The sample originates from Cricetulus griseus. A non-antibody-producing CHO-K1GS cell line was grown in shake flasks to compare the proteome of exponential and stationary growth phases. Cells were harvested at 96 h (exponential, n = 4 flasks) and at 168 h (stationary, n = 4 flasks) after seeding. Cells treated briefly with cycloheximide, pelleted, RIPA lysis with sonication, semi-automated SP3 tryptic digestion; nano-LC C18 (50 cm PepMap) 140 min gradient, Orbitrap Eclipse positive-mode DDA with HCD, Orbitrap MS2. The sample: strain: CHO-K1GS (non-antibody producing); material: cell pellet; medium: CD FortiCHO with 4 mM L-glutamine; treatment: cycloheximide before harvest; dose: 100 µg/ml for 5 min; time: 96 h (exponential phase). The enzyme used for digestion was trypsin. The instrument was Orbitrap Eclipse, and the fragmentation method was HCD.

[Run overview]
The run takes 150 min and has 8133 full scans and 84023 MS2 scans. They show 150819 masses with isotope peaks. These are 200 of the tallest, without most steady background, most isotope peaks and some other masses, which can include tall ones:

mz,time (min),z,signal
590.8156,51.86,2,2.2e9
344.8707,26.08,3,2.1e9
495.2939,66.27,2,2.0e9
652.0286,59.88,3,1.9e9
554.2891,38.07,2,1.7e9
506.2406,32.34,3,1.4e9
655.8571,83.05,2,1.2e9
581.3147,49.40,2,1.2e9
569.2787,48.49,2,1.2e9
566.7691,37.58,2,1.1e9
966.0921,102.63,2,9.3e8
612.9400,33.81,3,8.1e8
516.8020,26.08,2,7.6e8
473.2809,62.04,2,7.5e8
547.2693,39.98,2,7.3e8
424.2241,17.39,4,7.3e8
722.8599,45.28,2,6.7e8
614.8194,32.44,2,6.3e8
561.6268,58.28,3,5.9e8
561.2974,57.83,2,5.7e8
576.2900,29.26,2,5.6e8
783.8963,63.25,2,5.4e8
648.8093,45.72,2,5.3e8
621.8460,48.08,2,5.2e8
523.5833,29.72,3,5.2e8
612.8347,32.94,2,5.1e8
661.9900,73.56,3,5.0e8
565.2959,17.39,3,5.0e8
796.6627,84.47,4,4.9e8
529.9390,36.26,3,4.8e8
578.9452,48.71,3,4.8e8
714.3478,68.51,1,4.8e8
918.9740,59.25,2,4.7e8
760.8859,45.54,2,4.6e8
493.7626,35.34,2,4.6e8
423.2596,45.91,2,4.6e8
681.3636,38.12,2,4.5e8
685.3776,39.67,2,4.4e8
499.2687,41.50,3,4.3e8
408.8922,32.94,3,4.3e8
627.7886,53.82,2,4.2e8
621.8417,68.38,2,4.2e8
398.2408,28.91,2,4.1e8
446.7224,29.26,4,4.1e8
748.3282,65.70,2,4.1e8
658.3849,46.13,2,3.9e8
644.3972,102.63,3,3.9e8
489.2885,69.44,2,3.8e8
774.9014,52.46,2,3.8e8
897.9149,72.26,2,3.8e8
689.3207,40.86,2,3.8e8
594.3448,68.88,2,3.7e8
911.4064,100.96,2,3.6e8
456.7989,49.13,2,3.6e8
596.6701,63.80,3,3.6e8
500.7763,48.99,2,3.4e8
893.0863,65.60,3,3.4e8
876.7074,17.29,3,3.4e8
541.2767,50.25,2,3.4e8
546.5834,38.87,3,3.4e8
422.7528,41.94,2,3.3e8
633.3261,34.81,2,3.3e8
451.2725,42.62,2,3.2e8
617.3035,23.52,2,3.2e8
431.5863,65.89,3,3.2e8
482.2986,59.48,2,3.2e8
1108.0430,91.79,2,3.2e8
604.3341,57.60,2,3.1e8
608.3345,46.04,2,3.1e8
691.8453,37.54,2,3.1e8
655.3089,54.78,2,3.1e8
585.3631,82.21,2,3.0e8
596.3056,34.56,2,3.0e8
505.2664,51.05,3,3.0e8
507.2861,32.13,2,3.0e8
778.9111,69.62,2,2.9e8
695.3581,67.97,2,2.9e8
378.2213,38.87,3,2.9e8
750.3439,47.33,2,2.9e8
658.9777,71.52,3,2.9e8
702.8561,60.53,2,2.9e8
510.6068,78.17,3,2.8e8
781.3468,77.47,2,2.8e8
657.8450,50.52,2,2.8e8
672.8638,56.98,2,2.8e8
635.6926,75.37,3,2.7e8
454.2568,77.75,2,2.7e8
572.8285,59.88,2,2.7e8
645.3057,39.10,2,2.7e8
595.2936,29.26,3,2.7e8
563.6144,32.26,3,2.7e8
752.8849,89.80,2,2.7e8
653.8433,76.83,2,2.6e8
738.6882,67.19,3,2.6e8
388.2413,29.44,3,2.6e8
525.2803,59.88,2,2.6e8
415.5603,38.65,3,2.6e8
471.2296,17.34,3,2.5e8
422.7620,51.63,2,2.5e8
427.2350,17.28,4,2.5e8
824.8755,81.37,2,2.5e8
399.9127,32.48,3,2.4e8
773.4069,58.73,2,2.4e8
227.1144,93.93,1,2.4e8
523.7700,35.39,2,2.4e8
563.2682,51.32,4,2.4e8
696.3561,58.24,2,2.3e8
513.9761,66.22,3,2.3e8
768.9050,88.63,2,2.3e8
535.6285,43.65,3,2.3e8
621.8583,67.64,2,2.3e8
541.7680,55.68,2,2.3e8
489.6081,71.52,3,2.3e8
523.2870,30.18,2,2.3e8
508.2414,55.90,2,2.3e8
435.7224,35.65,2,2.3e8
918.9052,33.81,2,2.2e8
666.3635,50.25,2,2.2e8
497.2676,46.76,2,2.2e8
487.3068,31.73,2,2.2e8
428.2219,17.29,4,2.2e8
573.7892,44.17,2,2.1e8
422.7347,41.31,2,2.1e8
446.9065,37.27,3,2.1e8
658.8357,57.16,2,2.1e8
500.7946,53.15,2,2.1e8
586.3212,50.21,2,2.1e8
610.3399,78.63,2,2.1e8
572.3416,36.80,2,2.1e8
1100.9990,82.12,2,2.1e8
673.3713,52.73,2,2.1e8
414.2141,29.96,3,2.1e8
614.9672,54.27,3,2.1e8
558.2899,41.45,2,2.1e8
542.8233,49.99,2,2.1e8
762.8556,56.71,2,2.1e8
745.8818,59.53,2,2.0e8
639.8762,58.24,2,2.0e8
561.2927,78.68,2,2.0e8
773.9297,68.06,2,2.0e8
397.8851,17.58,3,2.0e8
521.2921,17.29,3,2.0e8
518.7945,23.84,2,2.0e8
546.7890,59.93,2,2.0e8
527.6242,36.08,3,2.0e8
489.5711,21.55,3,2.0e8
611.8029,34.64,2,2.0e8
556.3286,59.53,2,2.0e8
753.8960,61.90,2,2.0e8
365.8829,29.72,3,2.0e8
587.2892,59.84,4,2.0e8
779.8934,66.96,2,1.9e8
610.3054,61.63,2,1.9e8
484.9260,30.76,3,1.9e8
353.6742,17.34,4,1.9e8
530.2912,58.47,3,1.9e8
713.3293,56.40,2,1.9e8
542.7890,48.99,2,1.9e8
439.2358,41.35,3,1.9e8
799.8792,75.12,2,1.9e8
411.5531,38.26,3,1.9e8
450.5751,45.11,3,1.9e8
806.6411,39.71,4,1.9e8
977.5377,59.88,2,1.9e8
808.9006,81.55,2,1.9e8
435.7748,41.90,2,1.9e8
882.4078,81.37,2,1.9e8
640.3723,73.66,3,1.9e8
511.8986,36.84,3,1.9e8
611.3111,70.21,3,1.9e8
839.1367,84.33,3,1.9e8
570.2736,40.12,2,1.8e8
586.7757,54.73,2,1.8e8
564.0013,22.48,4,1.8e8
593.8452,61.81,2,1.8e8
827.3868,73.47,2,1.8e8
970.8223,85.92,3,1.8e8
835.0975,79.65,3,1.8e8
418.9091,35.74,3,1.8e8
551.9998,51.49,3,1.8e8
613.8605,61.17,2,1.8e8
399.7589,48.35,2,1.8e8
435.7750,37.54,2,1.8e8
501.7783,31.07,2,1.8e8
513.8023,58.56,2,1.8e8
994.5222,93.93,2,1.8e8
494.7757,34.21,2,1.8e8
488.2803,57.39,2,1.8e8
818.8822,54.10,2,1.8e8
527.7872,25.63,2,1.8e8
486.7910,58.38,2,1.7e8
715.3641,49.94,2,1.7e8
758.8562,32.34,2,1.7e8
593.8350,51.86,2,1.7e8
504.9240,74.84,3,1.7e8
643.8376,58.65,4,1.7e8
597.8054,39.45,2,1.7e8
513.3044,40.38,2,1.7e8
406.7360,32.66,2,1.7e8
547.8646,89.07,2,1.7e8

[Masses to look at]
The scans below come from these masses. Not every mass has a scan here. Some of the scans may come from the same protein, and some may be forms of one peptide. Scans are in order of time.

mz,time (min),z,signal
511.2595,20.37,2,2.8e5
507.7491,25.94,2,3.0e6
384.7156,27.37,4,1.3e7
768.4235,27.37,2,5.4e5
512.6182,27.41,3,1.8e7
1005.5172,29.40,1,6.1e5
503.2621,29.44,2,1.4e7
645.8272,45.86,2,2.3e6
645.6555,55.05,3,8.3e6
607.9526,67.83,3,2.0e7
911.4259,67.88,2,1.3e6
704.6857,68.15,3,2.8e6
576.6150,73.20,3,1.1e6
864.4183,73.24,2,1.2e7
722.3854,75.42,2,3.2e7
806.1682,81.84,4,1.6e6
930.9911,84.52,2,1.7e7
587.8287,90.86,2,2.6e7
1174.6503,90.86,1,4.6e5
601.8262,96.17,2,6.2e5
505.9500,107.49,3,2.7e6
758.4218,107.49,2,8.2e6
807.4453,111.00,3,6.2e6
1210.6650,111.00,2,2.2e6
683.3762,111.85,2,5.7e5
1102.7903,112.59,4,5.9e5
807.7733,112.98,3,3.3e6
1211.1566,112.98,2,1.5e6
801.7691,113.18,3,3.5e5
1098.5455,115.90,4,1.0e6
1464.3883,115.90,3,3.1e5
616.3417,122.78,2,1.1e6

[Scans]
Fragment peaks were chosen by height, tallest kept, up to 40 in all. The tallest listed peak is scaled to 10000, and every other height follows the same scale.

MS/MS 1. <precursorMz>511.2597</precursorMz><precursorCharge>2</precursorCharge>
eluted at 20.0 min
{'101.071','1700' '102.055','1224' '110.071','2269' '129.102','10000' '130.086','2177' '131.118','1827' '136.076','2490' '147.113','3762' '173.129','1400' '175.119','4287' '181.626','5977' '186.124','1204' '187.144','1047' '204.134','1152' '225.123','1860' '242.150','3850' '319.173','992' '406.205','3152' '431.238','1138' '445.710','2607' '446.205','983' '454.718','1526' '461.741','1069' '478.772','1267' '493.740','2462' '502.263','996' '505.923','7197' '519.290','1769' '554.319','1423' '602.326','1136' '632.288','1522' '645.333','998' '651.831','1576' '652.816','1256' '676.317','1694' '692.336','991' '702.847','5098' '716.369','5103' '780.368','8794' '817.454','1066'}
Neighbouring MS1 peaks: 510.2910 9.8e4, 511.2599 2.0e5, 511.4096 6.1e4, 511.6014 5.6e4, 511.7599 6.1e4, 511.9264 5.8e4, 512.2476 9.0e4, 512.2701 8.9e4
Plausible peptides:
1. IQNM[Oxidation]ISSGR, 99%
Source protein: Monofunctional C1-tetrahydrofolate synthase, mitochondrial (Mthfd1l, G3GU10)
Fragment annotation:
y1: 175.119
y3: 319.173
y4: 406.205
y5: 519.290
y7: 780.368
y8^2: 454.718
b2: 242.150
y5-NH3: 502.263
y6-CH4SO: 602.326
y7-CH4SO: 716.369
y8-H2O^2: 445.710
y8-NH3^2: 446.205
b2-NH3: 225.123
immonium Q: 101.071

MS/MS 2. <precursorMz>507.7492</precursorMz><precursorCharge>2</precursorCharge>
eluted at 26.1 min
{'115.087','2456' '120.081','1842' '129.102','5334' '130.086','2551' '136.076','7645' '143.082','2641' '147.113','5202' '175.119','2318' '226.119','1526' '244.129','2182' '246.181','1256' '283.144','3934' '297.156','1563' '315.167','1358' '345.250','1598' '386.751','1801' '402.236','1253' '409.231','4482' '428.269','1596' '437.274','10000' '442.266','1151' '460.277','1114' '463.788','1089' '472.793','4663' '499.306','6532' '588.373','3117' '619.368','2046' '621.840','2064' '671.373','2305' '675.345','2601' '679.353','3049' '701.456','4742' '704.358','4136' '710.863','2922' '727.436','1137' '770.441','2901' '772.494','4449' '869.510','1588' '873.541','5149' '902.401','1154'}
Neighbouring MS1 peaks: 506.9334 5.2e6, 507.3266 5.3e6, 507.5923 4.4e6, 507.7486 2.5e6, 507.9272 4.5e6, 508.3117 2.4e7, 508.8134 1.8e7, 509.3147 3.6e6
Plausible peptides:
1. YFTSNPASK, 90%
Source protein: Presenilin-associated rhomboid-like protein, mitochondrial (H671_4g12893, A0A061I8J9)
Fragment annotation:
y1: 147.113
y4: 402.236
y7: 704.358
y1-H2O: 129.102
y1-NH3: 130.086
a2: 283.144
immonium F: 120.081
immonium Y: 136.076
Likely interfering peptide: AATALKDVVK/2 at m/z 508.31, with b2 143.082, b3 244.129, y2 246.181, b4 315.167, y3 345.250, y4 460.277, y5 588.373, b7 671.373, y6 701.456, b8 770.441, y7 772.494, b9 869.510, y8 873.541

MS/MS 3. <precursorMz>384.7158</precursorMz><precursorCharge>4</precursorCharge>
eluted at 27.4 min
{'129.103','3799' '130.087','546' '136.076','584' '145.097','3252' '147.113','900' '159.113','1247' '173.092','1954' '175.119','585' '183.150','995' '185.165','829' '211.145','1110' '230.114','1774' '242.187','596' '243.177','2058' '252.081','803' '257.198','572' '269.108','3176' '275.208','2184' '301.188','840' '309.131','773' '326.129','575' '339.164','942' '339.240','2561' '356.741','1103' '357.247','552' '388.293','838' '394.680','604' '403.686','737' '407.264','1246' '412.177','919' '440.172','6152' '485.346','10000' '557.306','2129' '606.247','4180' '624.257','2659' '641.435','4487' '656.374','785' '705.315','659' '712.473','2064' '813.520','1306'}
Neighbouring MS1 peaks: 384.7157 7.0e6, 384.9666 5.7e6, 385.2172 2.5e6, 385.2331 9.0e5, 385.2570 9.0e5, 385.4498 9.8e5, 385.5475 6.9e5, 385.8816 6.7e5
Plausible peptides:
1. MHGGGPSVTAGVPLKK, 99%
Source protein: Monofunctional C1-tetrahydrofolate synthase, mitochondrial (Mthfd1l, G3GU10)
Fragment annotation:
y1: 147.113
y2: 275.208
y3: 388.293
y4: 485.346
y4^2: 243.177
y6: 641.435
y7: 712.473
y7^2: 356.741
y8: 813.520
y8^2: 407.264
b2: 269.108
b3: 326.129
b5: 440.172
b7: 624.257
y1-H2O: 129.103
y1-NH3: 130.087
y2-H2O: 257.198
b7-H2O: 606.247
b8-H2O: 705.315
b9-H2O^2: 403.686
a5: 412.177
int TA-CO: 145.097
int TA: 173.092
int PL-CO: 183.150
int PL: 211.145
int TAG: 230.114
int LK: 242.187
int HGGG: 309.131
int PLK: 339.240

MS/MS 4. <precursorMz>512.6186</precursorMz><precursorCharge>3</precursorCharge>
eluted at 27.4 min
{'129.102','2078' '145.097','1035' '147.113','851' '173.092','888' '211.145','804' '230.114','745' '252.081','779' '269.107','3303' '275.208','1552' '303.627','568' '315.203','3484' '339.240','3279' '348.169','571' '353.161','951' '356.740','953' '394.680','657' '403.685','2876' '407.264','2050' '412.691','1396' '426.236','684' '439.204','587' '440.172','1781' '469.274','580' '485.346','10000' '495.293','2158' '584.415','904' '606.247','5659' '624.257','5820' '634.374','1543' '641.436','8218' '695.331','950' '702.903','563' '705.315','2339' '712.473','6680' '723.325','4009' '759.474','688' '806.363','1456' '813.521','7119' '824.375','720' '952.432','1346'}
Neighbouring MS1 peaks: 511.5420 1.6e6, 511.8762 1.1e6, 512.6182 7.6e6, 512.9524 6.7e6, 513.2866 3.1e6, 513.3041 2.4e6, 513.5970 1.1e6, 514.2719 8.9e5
Same neutral mass as scan 3, in a different charge state and at about the same time. The peaks in common include scan 3's y1, y2, y4, y6, y7, y7^2, y8 and y8^2.
Plausible peptides:
1. MHGGGPSVTAGVPLKK, 99%
Source protein: Monofunctional C1-tetrahydrofolate synthase, mitochondrial (Mthfd1l, G3GU10)
Fragment annotation:
y1: 147.113
y2: 275.208
y4: 485.346
y5: 584.415
y6: 641.436
y7: 712.473
y7^2: 356.740
y8: 813.521
y8^2: 407.264
y14^2: 634.374
y15^2: 702.903
b2: 269.107
b5: 440.172
b7: 624.257
b8: 723.325
b9: 824.375
b9^2: 412.691
b11: 952.432
y1-H2O: 129.102
b7-H2O: 606.247
b7-H2O^2: 303.627
b8-H2O: 705.315
b8-H2O^2: 353.161
b9-H2O: 806.363
b9-H2O^2: 403.685
b10-H2O^2: 439.204
a8: 695.331
int TA-CO: 145.097
int TA: 173.092
int PL: 211.145
int TAG: 230.114
int PLK: 339.240

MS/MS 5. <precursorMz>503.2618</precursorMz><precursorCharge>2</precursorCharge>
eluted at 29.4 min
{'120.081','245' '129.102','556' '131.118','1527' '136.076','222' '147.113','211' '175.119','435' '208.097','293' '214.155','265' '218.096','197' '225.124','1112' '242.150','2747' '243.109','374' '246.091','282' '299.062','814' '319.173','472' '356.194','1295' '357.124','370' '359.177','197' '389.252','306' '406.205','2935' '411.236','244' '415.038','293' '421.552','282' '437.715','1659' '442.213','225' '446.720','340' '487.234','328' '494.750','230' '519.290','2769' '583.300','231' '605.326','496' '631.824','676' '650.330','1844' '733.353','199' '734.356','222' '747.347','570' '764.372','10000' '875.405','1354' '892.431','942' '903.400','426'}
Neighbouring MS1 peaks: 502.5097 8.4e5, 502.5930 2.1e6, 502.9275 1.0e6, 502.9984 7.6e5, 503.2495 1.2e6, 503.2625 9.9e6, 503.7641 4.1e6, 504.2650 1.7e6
Compared with scan 1, this peptide measures about 16.00 Da lighter. Recurring here: that scan's b2, y1, y3, y4 and y5. Shifted by that mass, divided by the ion's charge: scan 1's y7 to 764.372, y8^2 to 446.720.
Plausible peptides:
1. IQNMISSGR, 99%
Source protein: Monofunctional C1-tetrahydrofolate synthase, mitochondrial (Mthfd1l, G3GU10)
Fragment annotation:
y1: 175.119
y3: 319.173
y4: 406.205
y5: 519.290
y6: 650.330
y7: 764.372
y8: 892.431
y8^2: 446.720
b2: 242.150
b3: 356.194
b4: 487.234
y7-NH3: 747.347
y8-NH3: 875.405
y8-H2O^2: 437.715
b2-NH3: 225.124
a2: 214.155
precursor-NH3^2: 494.750
int NM-CO: 218.096
int QN: 243.109
int NM: 246.091
int NMI: 359.177

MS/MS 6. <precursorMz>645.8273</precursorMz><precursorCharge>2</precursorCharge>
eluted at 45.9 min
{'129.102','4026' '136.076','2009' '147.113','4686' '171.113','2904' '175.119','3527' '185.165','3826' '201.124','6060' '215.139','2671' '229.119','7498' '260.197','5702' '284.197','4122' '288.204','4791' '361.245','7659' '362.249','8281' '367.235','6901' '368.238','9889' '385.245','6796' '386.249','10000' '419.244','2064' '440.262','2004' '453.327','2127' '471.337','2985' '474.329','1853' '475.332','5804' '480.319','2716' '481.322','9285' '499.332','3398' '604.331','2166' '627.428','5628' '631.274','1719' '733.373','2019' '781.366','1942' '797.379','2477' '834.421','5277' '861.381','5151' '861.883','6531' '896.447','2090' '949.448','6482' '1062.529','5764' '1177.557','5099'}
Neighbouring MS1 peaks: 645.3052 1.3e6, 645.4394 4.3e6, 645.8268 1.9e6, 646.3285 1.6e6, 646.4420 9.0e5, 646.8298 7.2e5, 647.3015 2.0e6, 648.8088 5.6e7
Plausible peptides:
1. IDLDTETEQVK, 99%
Source protein: Monofunctional C1-tetrahydrofolate synthase, mitochondrial (Mthfd1l, G3GU10)
Fragment annotation:
y1: 147.113
y5: 604.331
y6: 733.373
y7: 834.421
y8: 949.448
y9: 1062.529
y10: 1177.557
b2: 229.119
y1-H2O: 129.102
a2: 201.124

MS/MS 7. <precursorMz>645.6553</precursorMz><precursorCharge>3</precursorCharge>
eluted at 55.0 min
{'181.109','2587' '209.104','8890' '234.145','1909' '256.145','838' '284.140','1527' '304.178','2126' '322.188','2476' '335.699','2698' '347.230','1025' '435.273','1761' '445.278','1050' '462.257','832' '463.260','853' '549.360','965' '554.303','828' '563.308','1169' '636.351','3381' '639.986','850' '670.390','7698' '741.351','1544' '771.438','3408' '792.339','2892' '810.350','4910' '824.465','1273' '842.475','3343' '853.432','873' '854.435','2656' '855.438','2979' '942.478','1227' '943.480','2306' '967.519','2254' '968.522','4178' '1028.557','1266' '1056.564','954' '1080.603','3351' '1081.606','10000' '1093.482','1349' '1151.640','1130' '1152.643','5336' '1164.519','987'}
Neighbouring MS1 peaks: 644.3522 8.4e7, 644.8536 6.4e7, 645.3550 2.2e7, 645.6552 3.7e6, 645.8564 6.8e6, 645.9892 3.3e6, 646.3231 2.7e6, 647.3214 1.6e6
Plausible peptides:
1. KGSMTMSSPWATPQLQGK, 90%
Source protein: Monofunctional C1-tetrahydrofolate synthase, mitochondrial (Mthfd1l, G3GU10)
Fragment annotation:
y4: 445.278
y6: 670.390
y6^2: 335.699
y7: 771.438
y8: 842.475
y9: 1028.557
y10^2: 563.308
b8: 810.350
b10: 1093.482
b11: 1164.519
y8-H2O: 824.465
y10-H2O^2: 554.303
b8-H2O: 792.339
precursor-NH3^3: 639.986
Likely interfering peptide: HALIIYDDLSK/2 at m/z 644.35, with b2 209.104, y2 234.145, b3 322.188, y3 347.230, b4 435.273, y4 462.257, y7 853.432

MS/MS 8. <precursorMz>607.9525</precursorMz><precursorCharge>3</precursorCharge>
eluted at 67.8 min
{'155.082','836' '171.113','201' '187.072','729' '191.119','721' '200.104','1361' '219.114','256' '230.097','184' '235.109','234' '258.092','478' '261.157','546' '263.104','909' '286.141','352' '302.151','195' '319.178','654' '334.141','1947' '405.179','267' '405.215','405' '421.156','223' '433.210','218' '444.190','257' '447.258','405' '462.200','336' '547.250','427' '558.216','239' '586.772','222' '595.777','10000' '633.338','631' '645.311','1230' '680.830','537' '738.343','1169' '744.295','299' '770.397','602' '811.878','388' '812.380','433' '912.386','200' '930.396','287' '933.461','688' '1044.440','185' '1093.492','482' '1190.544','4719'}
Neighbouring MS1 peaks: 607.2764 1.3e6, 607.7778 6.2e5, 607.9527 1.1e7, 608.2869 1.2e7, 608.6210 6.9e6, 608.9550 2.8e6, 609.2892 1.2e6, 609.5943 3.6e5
Plausible peptides:
1. AGAFDAVPC[Carbamidomethyl]YHWSVGGK, 99%
Source protein: Monofunctional C1-tetrahydrofolate synthase, mitochondrial (Mthfd1l, G3GU10)
Fragment annotation:
y3: 261.157
y5: 447.258
y6: 633.338
y7: 770.397
y8: 933.461
y9: 1093.492
y9^2: 547.250
y10: 1190.544
y10^2: 595.777
y11^2: 645.311
y12^2: 680.830
y13^2: 738.343
y14^2: 811.878
b3: 200.104
b5: 462.200
y10-H2O^2: 586.772
b5-H2O: 444.190
int AV: 171.113
int DA: 187.072
int AF-CO: 191.119
int AF: 219.114
int PC[Carbamidomethyl]-CO: 230.097
int FD-CO: 235.109
int PC[Carbamidomethyl]: 258.092
int FD: 263.104
int DAV: 286.141
int AFD: 334.141
int AFDA: 405.179
int PC[Carbamidomethyl]Y: 421.156
int FDAV: 433.210
int PC[Carbamidomethyl]YH: 558.216
int PC[Carbamidomethyl]YHW: 744.295
y14^2 isotope: 812.380

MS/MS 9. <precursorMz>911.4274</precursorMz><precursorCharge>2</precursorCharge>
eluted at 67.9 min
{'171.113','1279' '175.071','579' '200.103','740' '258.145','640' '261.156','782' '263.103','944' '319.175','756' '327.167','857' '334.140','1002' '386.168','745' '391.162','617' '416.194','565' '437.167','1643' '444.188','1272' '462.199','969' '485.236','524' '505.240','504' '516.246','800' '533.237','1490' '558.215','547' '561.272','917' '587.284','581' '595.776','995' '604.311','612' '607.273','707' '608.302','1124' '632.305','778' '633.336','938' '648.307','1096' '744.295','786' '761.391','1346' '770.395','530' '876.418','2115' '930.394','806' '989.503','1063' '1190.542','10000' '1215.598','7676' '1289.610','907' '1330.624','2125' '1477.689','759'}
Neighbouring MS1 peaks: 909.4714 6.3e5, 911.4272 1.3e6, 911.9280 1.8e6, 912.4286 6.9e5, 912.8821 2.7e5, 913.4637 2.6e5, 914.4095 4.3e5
Same neutral mass as scan 8, at another charge and at about the same time. Recurring here: scan 8's b3, b5, y3, y6, y7, y10 and y10^2.
Plausible peptides:
1. AGAFDAVPC[Carbamidomethyl]YHWSVGGK, 90%
Source protein: Monofunctional C1-tetrahydrofolate synthase, mitochondrial (Mthfd1l, G3GU10)
Fragment annotation:
y3: 261.156
y6: 633.336
y7: 770.395
y10: 1190.542
y10^2: 595.776
y11: 1289.610
b3: 200.103
b5: 462.199
b6: 533.237
b7: 632.305
b5-H2O: 444.188
a6: 505.240
a7: 604.311
int AFD: 334.140
int GAFD: 391.162
int PC[Carbamidomethyl]YH: 558.215
int PC[Carbamidomethyl]YHW: 744.295

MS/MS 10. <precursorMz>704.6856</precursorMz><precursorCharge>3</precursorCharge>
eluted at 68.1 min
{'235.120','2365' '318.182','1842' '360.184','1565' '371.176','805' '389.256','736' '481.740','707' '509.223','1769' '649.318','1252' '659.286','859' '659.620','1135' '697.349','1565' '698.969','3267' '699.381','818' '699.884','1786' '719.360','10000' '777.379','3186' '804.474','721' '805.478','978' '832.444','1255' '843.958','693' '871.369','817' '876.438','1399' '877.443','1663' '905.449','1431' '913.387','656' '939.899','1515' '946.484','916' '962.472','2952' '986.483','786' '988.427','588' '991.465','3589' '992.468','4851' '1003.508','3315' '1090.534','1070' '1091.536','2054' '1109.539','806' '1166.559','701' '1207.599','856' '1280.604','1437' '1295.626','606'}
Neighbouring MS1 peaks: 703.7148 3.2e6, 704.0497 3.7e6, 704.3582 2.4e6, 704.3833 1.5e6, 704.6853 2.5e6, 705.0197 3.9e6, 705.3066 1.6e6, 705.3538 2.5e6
Plausible peptides:
1. IDRYTQQGFGNLPIC[Carbamidomethyl]MAK, 99%
Source protein: Monofunctional C1-tetrahydrofolate synthase, mitochondrial (Mthfd1l, G3GU10)
Fragment annotation:
y4: 509.223
y6: 719.360
y6^2: 360.184
y7: 832.444
y8: 946.484
y9: 1003.508
y11: 1207.599
b7: 905.449
b8: 962.472
b8^2: 481.740
b9: 1109.539
b10: 1166.559
b11: 1280.604
b12^2: 697.349
y9-NH3: 986.483
y17-NH3^2: 991.465
b9-H2O: 1091.536
int PIC[Carbamidomethyl]: 371.176

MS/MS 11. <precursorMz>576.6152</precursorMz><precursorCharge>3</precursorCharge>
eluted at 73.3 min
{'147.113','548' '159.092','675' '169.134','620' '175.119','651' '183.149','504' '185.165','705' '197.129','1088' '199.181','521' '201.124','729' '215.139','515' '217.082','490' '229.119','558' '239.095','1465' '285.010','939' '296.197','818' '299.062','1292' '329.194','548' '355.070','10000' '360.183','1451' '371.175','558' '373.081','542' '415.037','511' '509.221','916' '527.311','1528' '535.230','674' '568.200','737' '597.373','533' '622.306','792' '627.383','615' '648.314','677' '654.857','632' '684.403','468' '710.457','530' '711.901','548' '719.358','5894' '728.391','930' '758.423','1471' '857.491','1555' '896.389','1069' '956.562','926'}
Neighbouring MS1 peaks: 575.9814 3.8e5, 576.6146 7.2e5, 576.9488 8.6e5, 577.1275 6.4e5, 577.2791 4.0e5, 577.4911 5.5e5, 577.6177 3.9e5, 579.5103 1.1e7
Relative to scan 10, this peptide measures about 384.21 Da lighter. Shared peaks include scan 10's y4, y6 and y6^2. Shifted by that mass: scan 10's b11 to 896.389 (b8 here).
Plausible peptides:
1. YTQQGFGNLPIC[Carbamidomethyl]MAK, 90%
Source protein: Monofunctional C1-tetrahydrofolate synthase, mitochondrial (Mthfd1l, G3GU10)
Fragment annotation:
y1: 147.113
y4: 509.221
y5: 622.306
y6: 719.358
y6^2: 360.183
b8: 896.389
y2-NH3: 201.124
int PIC[Carbamidomethyl]: 371.175
Likely interfering peptide: IRVDILENQLMDNR/3 at m/z 576.98, with y1 175.119, y4 535.230, b5 597.373, y5 648.314, b6 710.457

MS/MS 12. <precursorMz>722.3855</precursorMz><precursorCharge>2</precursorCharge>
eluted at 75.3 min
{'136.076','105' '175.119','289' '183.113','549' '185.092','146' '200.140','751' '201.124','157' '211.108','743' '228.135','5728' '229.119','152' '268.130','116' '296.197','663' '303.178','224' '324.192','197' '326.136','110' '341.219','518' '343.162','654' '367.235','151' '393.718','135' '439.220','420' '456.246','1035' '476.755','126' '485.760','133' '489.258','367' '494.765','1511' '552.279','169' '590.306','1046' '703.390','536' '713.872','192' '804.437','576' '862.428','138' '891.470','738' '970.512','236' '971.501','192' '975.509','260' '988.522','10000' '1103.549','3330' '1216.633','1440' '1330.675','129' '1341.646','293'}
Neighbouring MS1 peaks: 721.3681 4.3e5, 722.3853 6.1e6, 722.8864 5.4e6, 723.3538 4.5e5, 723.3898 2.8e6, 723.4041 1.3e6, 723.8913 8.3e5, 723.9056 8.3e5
Plausible peptides:
1. LNIDPSTITWQR, 99%
Source protein: Monofunctional C1-tetrahydrofolate synthase, mitochondrial (Mthfd1l, G3GU10)
Fragment annotation:
y1: 175.119
y2: 303.178
y3: 489.258
y4: 590.306
y5: 703.390
y6: 804.437
y7: 891.470
y8: 988.522
y8^2: 494.765
y9: 1103.549
y9^2: 552.279
y10: 1216.633
y11: 1330.675
b2: 228.135
b3: 341.219
b4: 456.246
y6-H2O^2: 393.718
y8-H2O: 970.512
y8-NH3: 971.501
y8-H2O^2: 485.760
b2-NH3: 211.108
b3-NH3: 324.192
b4-NH3: 439.220
a2: 200.140
precursor-NH3^2: 713.872
int PS: 185.092
int ID-CO: 201.124
int ID: 229.119
int NID: 343.162

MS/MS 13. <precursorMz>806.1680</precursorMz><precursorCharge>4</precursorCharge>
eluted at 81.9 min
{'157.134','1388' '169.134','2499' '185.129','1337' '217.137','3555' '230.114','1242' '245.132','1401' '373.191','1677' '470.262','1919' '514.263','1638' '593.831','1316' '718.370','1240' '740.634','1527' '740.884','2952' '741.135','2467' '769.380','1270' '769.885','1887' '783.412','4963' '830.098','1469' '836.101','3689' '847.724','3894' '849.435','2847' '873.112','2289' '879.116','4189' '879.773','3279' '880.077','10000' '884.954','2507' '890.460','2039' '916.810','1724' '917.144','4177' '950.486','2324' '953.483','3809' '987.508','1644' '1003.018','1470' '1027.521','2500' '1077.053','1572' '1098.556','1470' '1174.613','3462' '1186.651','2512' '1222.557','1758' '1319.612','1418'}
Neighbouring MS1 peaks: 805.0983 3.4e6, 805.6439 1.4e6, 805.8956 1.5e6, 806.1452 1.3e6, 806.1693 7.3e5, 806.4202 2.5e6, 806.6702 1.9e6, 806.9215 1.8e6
Plausible peptides:
1. LMQTLEGTPVFVHAGPFANIAHGNSSVLADK, 90%
Source protein: Monofunctional C1-tetrahydrofolate synthase, mitochondrial (Mthfd1l, G3GU10)
Fragment annotation:
y9: 890.460
y10: 1027.521
y10^2: 514.263
y11: 1098.556
y17^2: 849.435
y18^2: 884.954
y19^2: 953.483
y20^2: 1003.018
y23^2: 1174.613
y23^3: 783.412
y25^3: 836.101
y26^3: 879.116
y27^3: 916.810
y28^3: 950.486
b2: 245.132
b3: 373.191
b29^3: 987.508
b13-H2O^2: 718.370
a2: 217.137
int IA-CO: 157.134
int IA: 185.129
int QT: 230.114
y27^3 isotope: 917.144

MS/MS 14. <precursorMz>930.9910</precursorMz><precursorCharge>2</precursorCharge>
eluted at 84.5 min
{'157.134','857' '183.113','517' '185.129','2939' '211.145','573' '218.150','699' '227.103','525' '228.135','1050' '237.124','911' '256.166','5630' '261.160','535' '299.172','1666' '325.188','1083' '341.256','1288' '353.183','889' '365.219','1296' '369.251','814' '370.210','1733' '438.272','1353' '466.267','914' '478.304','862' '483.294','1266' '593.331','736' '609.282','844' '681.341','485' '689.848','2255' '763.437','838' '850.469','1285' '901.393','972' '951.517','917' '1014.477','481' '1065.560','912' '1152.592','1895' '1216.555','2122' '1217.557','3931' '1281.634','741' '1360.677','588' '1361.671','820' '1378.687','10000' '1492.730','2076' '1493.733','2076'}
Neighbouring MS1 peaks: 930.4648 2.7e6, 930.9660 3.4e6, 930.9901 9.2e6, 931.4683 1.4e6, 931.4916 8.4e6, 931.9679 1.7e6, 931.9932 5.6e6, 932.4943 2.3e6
Plausible peptides:
1. LAALNPESNTSGLDIFAK, 99%
Source protein: Chloride intracellular channel protein (Clic1, A0A9J7HCK9)
Fragment annotation:
y2: 218.150
y3: 365.219
y4: 478.304
y5: 593.331
y7: 763.437
y8: 850.469
y9: 951.517
y10: 1065.560
y11: 1152.592
y12: 1281.634
y13: 1378.687
y13^2: 689.848
y14: 1492.730
b2: 185.129
b3: 256.166
b4: 369.251
b5: 483.294
y13-H2O: 1360.677
y13-NH3: 1361.671
y13-NH3^2: 681.341
b5-NH3: 466.267
a2: 157.134
a4: 341.256
int PE: 227.103
int LN: 228.135
int IF: 261.160
int ALN: 299.172
int LNP: 325.188
int AALN: 370.210
y14 isotope: 1493.733

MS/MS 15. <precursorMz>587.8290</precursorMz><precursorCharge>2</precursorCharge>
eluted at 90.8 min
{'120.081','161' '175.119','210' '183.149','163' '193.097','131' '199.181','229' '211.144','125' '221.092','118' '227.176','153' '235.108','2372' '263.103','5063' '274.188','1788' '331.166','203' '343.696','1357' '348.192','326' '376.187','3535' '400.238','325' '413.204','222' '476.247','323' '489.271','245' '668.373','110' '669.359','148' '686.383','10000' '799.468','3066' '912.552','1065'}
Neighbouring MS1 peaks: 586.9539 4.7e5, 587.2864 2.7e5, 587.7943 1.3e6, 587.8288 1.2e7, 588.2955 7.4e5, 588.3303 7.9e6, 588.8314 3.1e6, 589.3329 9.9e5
Plausible peptides:
1. DFILPISDVR, 99%
Source protein: Monofunctional C1-tetrahydrofolate synthase, mitochondrial (Mthfd1l, G3GU10)
Fragment annotation:
y1: 175.119
y2: 274.188
y4: 476.247
y6: 686.383
y6^2: 343.696
y7: 799.468
y7^2: 400.238
y8: 912.552
b2: 263.103
b3: 376.187
b4: 489.271
y6-H2O: 668.373
y6-NH3: 669.359
a2: 235.108
a3: 348.192
int LP-CO: 183.149
int IL-CO: 199.181
int LP: 211.144
int IL: 227.176
int PISD: 413.204
immonium F: 120.081

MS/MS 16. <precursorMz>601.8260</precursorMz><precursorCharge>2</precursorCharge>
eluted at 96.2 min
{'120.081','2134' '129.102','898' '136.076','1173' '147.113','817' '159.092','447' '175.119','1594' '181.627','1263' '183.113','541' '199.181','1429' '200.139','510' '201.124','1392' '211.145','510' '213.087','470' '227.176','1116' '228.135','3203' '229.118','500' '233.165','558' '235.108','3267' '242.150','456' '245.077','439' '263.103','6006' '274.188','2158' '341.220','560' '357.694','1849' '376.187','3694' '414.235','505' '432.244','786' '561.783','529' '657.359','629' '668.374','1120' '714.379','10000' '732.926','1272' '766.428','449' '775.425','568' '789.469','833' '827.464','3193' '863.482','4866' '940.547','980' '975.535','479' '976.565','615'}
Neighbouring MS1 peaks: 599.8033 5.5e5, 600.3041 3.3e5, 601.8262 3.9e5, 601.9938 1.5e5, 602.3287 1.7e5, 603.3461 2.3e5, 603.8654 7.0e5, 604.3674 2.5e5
Against scan 15, the neutral mass is about 27.99 Da heavier. The peaks in common include that scan's b2, b3, y1 and y2. Shifted by that mass, divided by the ion's charge: that scan's y6 to 714.379, y6^2 to 357.694, y7 to 827.464, y7^2 to 414.235, y8 to 940.547.
Plausible peptides:
1. DFILPIS[Formyl]DVR, 85%
Source protein: Monofunctional C1-tetrahydrofolate synthase, mitochondrial (Mthfd1l, G3GU10)
Fragment annotation:
y1: 175.119
y2: 274.188
y6: 714.379
y6^2: 357.694
y7: 827.464
y7^2: 414.235
y8: 940.547
b2: 263.103
b3: 376.187
a2: 235.108
int IL-CO: 199.181
int IS[Formyl]-CO: 201.124
int LP: 211.145
int IL: 227.176
int IS[Formyl]: 229.118
immonium F: 120.081

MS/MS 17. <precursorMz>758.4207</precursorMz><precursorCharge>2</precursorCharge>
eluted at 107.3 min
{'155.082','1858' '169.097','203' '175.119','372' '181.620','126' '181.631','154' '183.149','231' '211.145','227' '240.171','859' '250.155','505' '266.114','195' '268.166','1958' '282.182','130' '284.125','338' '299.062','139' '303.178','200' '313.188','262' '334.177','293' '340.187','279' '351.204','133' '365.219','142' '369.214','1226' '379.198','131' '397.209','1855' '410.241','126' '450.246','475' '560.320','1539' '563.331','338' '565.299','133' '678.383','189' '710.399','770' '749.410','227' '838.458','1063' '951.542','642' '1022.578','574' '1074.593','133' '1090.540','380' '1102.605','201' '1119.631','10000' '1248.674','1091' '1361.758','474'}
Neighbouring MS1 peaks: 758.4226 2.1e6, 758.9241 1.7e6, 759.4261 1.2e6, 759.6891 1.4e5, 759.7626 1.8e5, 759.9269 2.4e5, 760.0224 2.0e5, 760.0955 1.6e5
Plausible peptides:
1. GPLEPALQFLFQR, 99%
Source protein: Monofunctional C1-tetrahydrofolate synthase, mitochondrial (Mthfd1l, G3GU10)
Fragment annotation:
y1: 175.119
y2: 303.178
y3: 450.246
y4: 563.331
y5: 710.399
y6: 838.458
y7: 951.542
y8: 1022.578
y9: 1119.631
y9^2: 560.320
y10: 1248.674
y11: 1361.758
b2: 155.082
b3: 268.166
b4: 397.209
b6: 565.299
b7: 678.383
y9-NH3: 1102.605
b3-H2O: 250.155
b4-H2O: 379.198
a3: 240.171
a4: 369.214
precursor-H2O^2: 749.410
int PA: 169.097
int PL-CO: 183.149
int PL: 211.145
int PAL: 282.182
int ALQ: 313.188
int PLE: 340.187
int PALQ: 410.241

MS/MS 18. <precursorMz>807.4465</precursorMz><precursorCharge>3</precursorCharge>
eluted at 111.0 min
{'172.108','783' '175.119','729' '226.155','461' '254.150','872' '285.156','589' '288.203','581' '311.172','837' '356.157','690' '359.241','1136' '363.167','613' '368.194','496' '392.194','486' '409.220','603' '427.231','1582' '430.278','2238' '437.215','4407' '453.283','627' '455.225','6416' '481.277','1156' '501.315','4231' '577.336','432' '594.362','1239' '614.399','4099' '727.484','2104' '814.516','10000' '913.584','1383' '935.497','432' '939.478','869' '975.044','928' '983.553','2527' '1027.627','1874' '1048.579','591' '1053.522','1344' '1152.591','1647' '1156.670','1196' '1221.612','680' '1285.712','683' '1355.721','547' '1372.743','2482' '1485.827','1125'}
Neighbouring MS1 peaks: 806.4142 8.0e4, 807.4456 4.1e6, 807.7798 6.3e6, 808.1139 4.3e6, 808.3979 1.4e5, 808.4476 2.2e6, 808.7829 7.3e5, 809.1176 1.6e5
Plausible peptides:
1. GGSPGVPVNGLISEENVSLLAAALR, 99%
Source protein: Monofunctional C1-tetrahydrofolate synthase, mitochondrial (Mthfd1l, G3GU10)
Fragment annotation:
y1: 175.119
y2: 288.203
y3: 359.241
y4: 430.278
y5: 501.315
y6: 614.399
y7: 727.484
y8: 814.516
y9: 913.584
y10: 1027.627
y11: 1156.670
y12: 1285.712
y13: 1372.743
y14: 1485.827
y19^2: 983.553
b5: 356.157
b6: 455.225
b11: 935.497
b12: 1048.579
y13-NH3: 1355.721
y19-NH3^2: 975.044
b6-H2O: 437.215
a6: 427.231
int PGV: 254.150
int NGL: 285.156
int PVN: 311.172
int PVNG: 368.194
int PVNGL: 481.277
int PVNGLI: 594.362

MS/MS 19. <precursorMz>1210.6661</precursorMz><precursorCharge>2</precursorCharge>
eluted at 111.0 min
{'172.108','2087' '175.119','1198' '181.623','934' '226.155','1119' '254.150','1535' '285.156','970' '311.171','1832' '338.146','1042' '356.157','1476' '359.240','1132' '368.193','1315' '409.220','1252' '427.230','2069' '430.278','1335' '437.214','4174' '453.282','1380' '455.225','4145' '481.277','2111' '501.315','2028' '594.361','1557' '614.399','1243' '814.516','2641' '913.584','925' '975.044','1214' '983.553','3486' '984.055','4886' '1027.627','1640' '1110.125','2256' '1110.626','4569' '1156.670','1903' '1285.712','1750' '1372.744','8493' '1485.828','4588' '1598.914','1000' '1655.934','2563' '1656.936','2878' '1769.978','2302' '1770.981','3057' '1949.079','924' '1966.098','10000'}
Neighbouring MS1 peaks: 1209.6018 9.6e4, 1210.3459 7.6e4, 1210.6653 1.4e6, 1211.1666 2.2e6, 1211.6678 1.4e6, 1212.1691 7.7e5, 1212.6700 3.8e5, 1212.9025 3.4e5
Same neutral mass as scan 18, at another charge and at about the same time. The peaks in common include scan 18's y8, y9, y10, y11, y12, y13, y14 and y19^2.
Plausible peptides:
1. GGSPGVPVNGLISEENVSLLAAALR, 99%
Source protein: Monofunctional C1-tetrahydrofolate synthase, mitochondrial (Mthfd1l, G3GU10)
Fragment annotation:
y1: 175.119
y3: 359.240
y4: 430.278
y5: 501.315
y6: 614.399
y8: 814.516
y9: 913.584
y10: 1027.627
y11: 1156.670
y12: 1285.712
y13: 1372.744
y14: 1485.828
y15: 1598.914
y16: 1655.934
y17: 1769.978
y19: 1966.098
y19^2: 983.553
y22^2: 1110.125
b5: 356.157
b6: 455.225
y19-NH3: 1949.079
y19-NH3^2: 975.044
b5-H2O: 338.146
b6-H2O: 437.214
a6: 427.230
int PGV: 254.150
int NGL: 285.156
int PVN: 311.171
int PVNG: 368.193
int PVNGL: 481.277
int PVNGLI: 594.361
y19^2 isotope: 984.055
y22^2 isotope: 1110.626
y16 isotope: 1656.936
y17 isotope: 1770.981

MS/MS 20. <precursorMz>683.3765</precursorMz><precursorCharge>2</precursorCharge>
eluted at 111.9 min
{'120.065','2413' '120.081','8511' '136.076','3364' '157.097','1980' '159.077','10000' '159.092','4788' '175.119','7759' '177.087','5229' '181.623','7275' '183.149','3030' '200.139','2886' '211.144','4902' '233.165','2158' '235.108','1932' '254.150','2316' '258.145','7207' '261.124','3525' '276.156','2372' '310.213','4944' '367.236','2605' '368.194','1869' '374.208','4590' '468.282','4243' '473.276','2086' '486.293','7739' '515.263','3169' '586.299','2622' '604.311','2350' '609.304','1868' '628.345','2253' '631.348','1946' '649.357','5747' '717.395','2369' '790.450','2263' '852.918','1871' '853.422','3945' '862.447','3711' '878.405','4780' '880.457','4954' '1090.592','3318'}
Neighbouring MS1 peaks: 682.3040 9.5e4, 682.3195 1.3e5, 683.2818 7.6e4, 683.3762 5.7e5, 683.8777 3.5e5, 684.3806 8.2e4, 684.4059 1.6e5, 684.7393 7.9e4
Plausible peptides:
1. ASIGAGFIYPLVGT, 99%
Source protein: Monofunctional C1-tetrahydrofolate synthase, mitochondrial (Mthfd1l, G3GU10)
Fragment annotation:
y1: 120.065
y2: 177.087
y3: 276.156
y5: 486.293
y6: 649.357
b2: 159.077
b7: 604.311
b8: 717.395
b9: 880.457
b11: 1090.592
y3-H2O: 258.145
y5-H2O: 468.282
y6-H2O: 631.348
b3-H2O: 254.150
b7-H2O: 586.299
b9-H2O: 862.447
int VG: 157.097
int PL-CO: 183.149
int PL: 211.144
int YP: 261.124
int PLV: 310.213
int PLVG: 367.236
int IYP: 374.208
int YPLV: 473.276
immonium F: 120.081
immonium Y: 136.076

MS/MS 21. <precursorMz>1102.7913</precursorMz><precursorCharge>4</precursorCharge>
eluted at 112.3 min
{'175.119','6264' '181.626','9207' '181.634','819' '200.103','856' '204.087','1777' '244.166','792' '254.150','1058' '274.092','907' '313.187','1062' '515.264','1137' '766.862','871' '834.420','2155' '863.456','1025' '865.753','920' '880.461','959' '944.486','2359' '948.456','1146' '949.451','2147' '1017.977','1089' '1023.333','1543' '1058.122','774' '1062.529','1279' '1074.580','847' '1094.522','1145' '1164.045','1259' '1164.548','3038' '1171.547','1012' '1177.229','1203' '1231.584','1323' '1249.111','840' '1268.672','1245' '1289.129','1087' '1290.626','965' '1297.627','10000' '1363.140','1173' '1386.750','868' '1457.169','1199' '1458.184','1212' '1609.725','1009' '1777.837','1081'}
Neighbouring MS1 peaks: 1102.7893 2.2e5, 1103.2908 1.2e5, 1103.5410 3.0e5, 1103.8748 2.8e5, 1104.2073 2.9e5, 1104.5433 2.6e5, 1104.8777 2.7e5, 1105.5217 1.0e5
Plausible peptides:
1. ASIGAGFIYPLVGTM[Oxidation]STMPGLPTRPC[Carbamidomethyl]FYDIDLDTETEQVK isolated at M+1, 75%
2. ASIGAGFIYP[Oxidation]LVGTMSTMPGLPTRPC[Carbamidomethyl]FYDIDLDTETEQVK isolated at M+1, 5%
3. ASIGAGFIYPLVGTMSTM[Oxidation]PGLPTRPC[Carbamidomethyl]FYDIDLDTETEQVK isolated at M+1, 5%
Source protein: Monofunctional C1-tetrahydrofolate synthase, mitochondrial (Mthfd1l, G3GU10)
Fragment annotation, assuming the first:
y7: 834.420
y8: 949.451
y9: 1062.529
y11: 1290.626
y19^2: 1164.045
y21^2: 1249.111
y22^2: 1297.627
y23^2: 1363.140
y25^2: 1457.169
y28^2: 1609.725
b9: 880.461
y22-NH3^2: 1289.129
b3-H2O: 254.150
a3: 244.166
y19^2 isotope: 1164.548

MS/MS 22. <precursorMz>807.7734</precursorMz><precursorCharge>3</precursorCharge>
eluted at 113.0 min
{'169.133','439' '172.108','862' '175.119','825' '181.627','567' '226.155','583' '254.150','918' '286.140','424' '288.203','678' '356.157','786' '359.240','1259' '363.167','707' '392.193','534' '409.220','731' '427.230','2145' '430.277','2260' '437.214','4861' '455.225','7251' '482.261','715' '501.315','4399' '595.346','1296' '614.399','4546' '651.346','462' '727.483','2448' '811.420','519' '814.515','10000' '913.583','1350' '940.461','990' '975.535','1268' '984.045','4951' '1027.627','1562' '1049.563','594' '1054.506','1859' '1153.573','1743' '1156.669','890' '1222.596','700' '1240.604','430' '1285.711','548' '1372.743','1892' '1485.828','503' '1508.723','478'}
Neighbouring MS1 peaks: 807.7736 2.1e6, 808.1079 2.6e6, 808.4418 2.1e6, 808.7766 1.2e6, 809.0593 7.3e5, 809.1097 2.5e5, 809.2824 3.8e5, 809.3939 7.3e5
Against scan 18, the neutral mass is about 0.98 Da heavier. The peaks in common include that scan's y7, y8, y9, y10, y11, y12, y13 and y14. Shifted by that mass, divided by the ion's charge: scan 18's b12 to 1049.563, y19^2 to 984.045.
Plausible peptides:
1. GGSPGVPVN[Deamidated]GLISEENVSLLAAALR, 95%
Source protein: Monofunctional C1-tetrahydrofolate synthase, mitochondrial (Mthfd1l, G3GU10)
Fragment annotation:
y1: 175.119
y2: 288.203
y3: 359.240
y4: 430.277
y5: 501.315
y6: 614.399
y7: 727.483
y8: 814.515
y9: 913.583
y10: 1027.627
y11: 1156.669
y12: 1285.711
y13: 1372.743
y14: 1485.828
y19^2: 984.045
b5: 356.157
b6: 455.225
b8: 651.346
b12: 1049.563
b16: 1508.723
y19-NH3^2: 975.535
b6-H2O: 437.214
a6: 427.230
int PGV: 254.150
int N[Deamidated]GL: 286.140
int PVN[Deamidated]GL: 482.261
int PVN[Deamidated]GLI: 595.346

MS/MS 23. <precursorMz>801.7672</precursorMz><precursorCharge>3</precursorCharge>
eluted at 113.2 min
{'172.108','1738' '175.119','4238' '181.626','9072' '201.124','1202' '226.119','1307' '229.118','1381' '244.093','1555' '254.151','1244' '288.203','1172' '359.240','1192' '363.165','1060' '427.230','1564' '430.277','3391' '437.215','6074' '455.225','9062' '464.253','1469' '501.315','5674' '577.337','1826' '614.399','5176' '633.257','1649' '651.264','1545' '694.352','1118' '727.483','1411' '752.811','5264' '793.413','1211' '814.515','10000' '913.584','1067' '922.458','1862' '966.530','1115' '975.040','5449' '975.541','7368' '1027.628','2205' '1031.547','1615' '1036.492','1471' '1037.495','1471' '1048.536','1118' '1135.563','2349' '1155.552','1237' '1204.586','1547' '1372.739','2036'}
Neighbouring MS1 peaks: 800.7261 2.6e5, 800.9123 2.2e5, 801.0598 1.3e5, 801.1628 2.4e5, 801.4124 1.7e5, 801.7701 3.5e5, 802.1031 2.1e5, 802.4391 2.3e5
Compared with scan 19, the neutral mass is about 17.04 Da lighter. Recurring here: that scan's y3, y4, y5, y6, y8, y9, y10 and y13. Moved by the same mass, divided by the ion's charge: scan 19's y19^2 to 975.040.
Plausible peptides:
1. GGSPGVPVN[Ammonia-loss]GLISEENVSLLAAALR, 70%
Source protein: Monofunctional C1-tetrahydrofolate synthase, mitochondrial (Mthfd1l, G3GU10), if the peptide is right
Fragment annotation:
y1: 175.119
y2: 288.203
y3: 359.240
y4: 430.277
y5: 501.315
y6: 614.399
y7: 727.483
y8: 814.515
y9: 913.584
y10: 1027.628
y13: 1372.739
y19^2: 975.040
b6: 455.225
b12: 1031.547
y19-NH3^2: 966.530
b6-H2O: 437.215
a6: 427.230
int IS: 201.124
int EN: 244.093
int PGV: 254.151
int PVN[Ammonia-loss]GL: 464.253
int PVN[Ammonia-loss]GLI: 577.337
y19^2 isotope: 975.541

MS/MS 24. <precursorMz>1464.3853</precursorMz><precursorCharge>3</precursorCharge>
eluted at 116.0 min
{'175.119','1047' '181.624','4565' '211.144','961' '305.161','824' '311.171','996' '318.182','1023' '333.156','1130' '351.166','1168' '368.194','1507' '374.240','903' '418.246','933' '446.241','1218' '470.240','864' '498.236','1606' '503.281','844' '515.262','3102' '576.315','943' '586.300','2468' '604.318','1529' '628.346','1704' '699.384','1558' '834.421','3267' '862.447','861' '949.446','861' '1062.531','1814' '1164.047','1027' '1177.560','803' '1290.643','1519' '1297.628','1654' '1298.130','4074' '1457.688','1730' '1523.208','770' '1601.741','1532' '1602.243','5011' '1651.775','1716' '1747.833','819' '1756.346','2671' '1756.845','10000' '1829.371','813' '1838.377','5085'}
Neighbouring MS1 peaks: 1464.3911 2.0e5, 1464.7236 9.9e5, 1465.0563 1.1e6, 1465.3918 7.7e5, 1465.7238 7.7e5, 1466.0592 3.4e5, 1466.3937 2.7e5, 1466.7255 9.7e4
Relative to scan 6, the neutral mass is about 3100.49 Da heavier. Shared peaks include scan 6's y7, y8, y9 and y10.
Plausible peptides:
1. ASIGAGFIYPLVGTMSTMPGLPTRPC[Carbamidomethyl]FYDIDLDTETEQVK, 90%
Source protein: Monofunctional C1-tetrahydrofolate synthase, mitochondrial (Mthfd1l, G3GU10)
Fragment annotation:
y3: 374.240
y4: 503.281
y7: 834.421
y8: 949.446
y9: 1062.531
y10: 1177.560
y11: 1290.643
y19^2: 1164.047
y22^2: 1297.628
y28^2: 1601.741
y31^2: 1756.346
y31-NH3^2: 1747.833
y32-NH3^2: 1829.371
b4-H2O: 311.171
b7-H2O: 586.300
b8-H2O: 699.384
b9-H2O: 862.447
int GFI: 318.182
int GAGF: 333.156
y22^2 isotope: 1298.130
y28^2 isotope: 1602.243
y31^2 isotope: 1756.845

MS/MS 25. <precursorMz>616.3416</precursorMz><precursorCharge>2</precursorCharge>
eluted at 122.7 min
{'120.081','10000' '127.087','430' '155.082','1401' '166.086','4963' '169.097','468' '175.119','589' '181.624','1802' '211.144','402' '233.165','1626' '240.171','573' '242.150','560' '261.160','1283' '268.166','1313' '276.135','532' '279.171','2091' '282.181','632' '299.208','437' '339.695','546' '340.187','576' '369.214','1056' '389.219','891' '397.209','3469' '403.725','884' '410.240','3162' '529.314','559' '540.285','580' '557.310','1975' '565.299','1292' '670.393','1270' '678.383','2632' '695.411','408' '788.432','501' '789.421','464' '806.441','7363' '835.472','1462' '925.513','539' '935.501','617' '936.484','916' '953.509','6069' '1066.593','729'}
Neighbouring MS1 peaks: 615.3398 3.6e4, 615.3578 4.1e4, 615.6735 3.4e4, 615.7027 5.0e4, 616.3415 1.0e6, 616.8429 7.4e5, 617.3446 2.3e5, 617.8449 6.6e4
Relative to scan 17, this peptide measures about 284.16 Da lighter. Shared peaks include that scan's b2, b3, b4, b6 and b7. Shifted by that mass: that scan's y3 to 166.086 (y1 here), y4 to 279.171 (y2 here), y9 to 835.472 (y7 here).
Plausible peptides:
1. GPLEPALQFLF, 99%
Source protein: Monofunctional C1-tetrahydrofolate synthase, mitochondrial (Mthfd1l, G3GU10)
Fragment annotation:
y1: 166.086
y2: 279.171
y7: 835.472
b2: 155.082
b3: 268.166
b4: 397.209
b6: 565.299
b7: 678.383
b8: 806.441
b9: 953.509
b10: 1066.593
y2-H2O: 261.160
b8-H2O: 788.432
b8-NH3: 789.421
b9-H2O: 935.501
b9-NH3: 936.484
a2: 127.087
a3: 240.171
a4: 369.214
a9: 925.513
int PA: 169.097
int PL: 211.144
int LQ: 242.150
int QF: 276.135
int PAL: 282.181
int PLE: 340.187
int LQF: 389.219
int PALQ: 410.240
int PALQF: 557.310
int PALQFL: 670.393
immonium F: 120.081

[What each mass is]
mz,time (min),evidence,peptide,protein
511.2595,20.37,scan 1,IQNM[Oxidation]ISSGR,Mthfd1l
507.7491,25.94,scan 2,YFTSNPASK,"Presenilin-associated rhomboid-like protein, mitochondrial (A0A061I8J9)"
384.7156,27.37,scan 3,MHGGGPSVTAGVPLKK,Mthfd1l
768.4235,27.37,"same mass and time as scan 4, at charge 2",MHGGGPSVTAGVPLKK,Mthfd1l
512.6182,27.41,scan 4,MHGGGPSVTAGVPLKK,Mthfd1l
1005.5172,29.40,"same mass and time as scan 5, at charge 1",IQNMISSGR,Mthfd1l
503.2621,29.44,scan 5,IQNMISSGR,Mthfd1l
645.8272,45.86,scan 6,IDLDTETEQVK,Mthfd1l
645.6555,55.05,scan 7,KGSMTMSSPWATPQLQGK,Mthfd1l
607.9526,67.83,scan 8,AGAFDAVPC[Carbamidomethyl]YHWSVGGK,Mthfd1l
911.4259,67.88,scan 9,AGAFDAVPC[Carbamidomethyl]YHWSVGGK,Mthfd1l
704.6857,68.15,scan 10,IDRYTQQGFGNLPIC[Carbamidomethyl]MAK,Mthfd1l
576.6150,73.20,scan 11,YTQQGFGNLPIC[Carbamidomethyl]MAK,Mthfd1l
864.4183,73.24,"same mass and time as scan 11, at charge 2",YTQQGFGNLPIC[Carbamidomethyl]MAK,Mthfd1l
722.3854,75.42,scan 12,LNIDPSTITWQR,Mthfd1l
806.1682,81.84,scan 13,LMQTLEGTPVFVHAGPFANIAHGNSSVLADK,Mthfd1l
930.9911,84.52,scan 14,LAALNPESNTSGLDIFAK,Clic1
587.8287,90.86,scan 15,DFILPISDVR,Mthfd1l
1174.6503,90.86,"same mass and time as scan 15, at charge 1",DFILPISDVR,Mthfd1l
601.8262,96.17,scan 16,DFILPIS[Formyl]DVR,Mthfd1l
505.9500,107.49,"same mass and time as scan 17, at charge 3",GPLEPALQFLFQR,Mthfd1l
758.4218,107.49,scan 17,GPLEPALQFLFQR,Mthfd1l
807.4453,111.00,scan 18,GGSPGVPVNGLISEENVSLLAAALR,Mthfd1l
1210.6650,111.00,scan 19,GGSPGVPVNGLISEENVSLLAAALR,Mthfd1l
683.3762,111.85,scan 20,ASIGAGFIYPLVGT,Mthfd1l
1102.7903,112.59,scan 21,ASIGAGFIYPLVGTM[Oxidation]STMPGLPTRPC[Carbamidomethyl]FYDIDLDTETEQVK isolated at M+1 (site uncertain),Mthfd1l
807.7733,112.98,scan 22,GGSPGVPVN[Deamidated]GLISEENVSLLAAALR,Mthfd1l
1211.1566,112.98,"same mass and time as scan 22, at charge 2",GGSPGVPVN[Deamidated]GLISEENVSLLAAALR,Mthfd1l
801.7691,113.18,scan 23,GGSPGVPVN[Ammonia-loss]GLISEENVSLLAAALR (uncertain),"Mthfd1l, if the peptide is right"
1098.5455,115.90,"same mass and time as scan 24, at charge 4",ASIGAGFIYPLVGTMSTMPGLPTRPC[Carbamidomethyl]FYDIDLDTETEQVK,Mthfd1l
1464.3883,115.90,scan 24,ASIGAGFIYPLVGTMSTMPGLPTRPC[Carbamidomethyl]FYDIDLDTETEQVK,Mthfd1l
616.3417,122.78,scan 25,GPLEPALQFLF,Mthfd1l

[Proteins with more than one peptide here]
- Scans 1, 3, 4, 5, 6, 7, 8, 9, 10, 11, 12, 13, 15, 16, 17, 18, 19, 20, 21, 22, 24 and 25: 15 peptides of Monofunctional C1-tetrahydrofolate synthase, mitochondrial (Mthfd1l, G3GU10). These scans cover residues 227-257, 299-332, 561-572, 663-693, 746-761, 817-833, 889-906 and 923-972 of its 975 residues. Scan 23 may belong here too.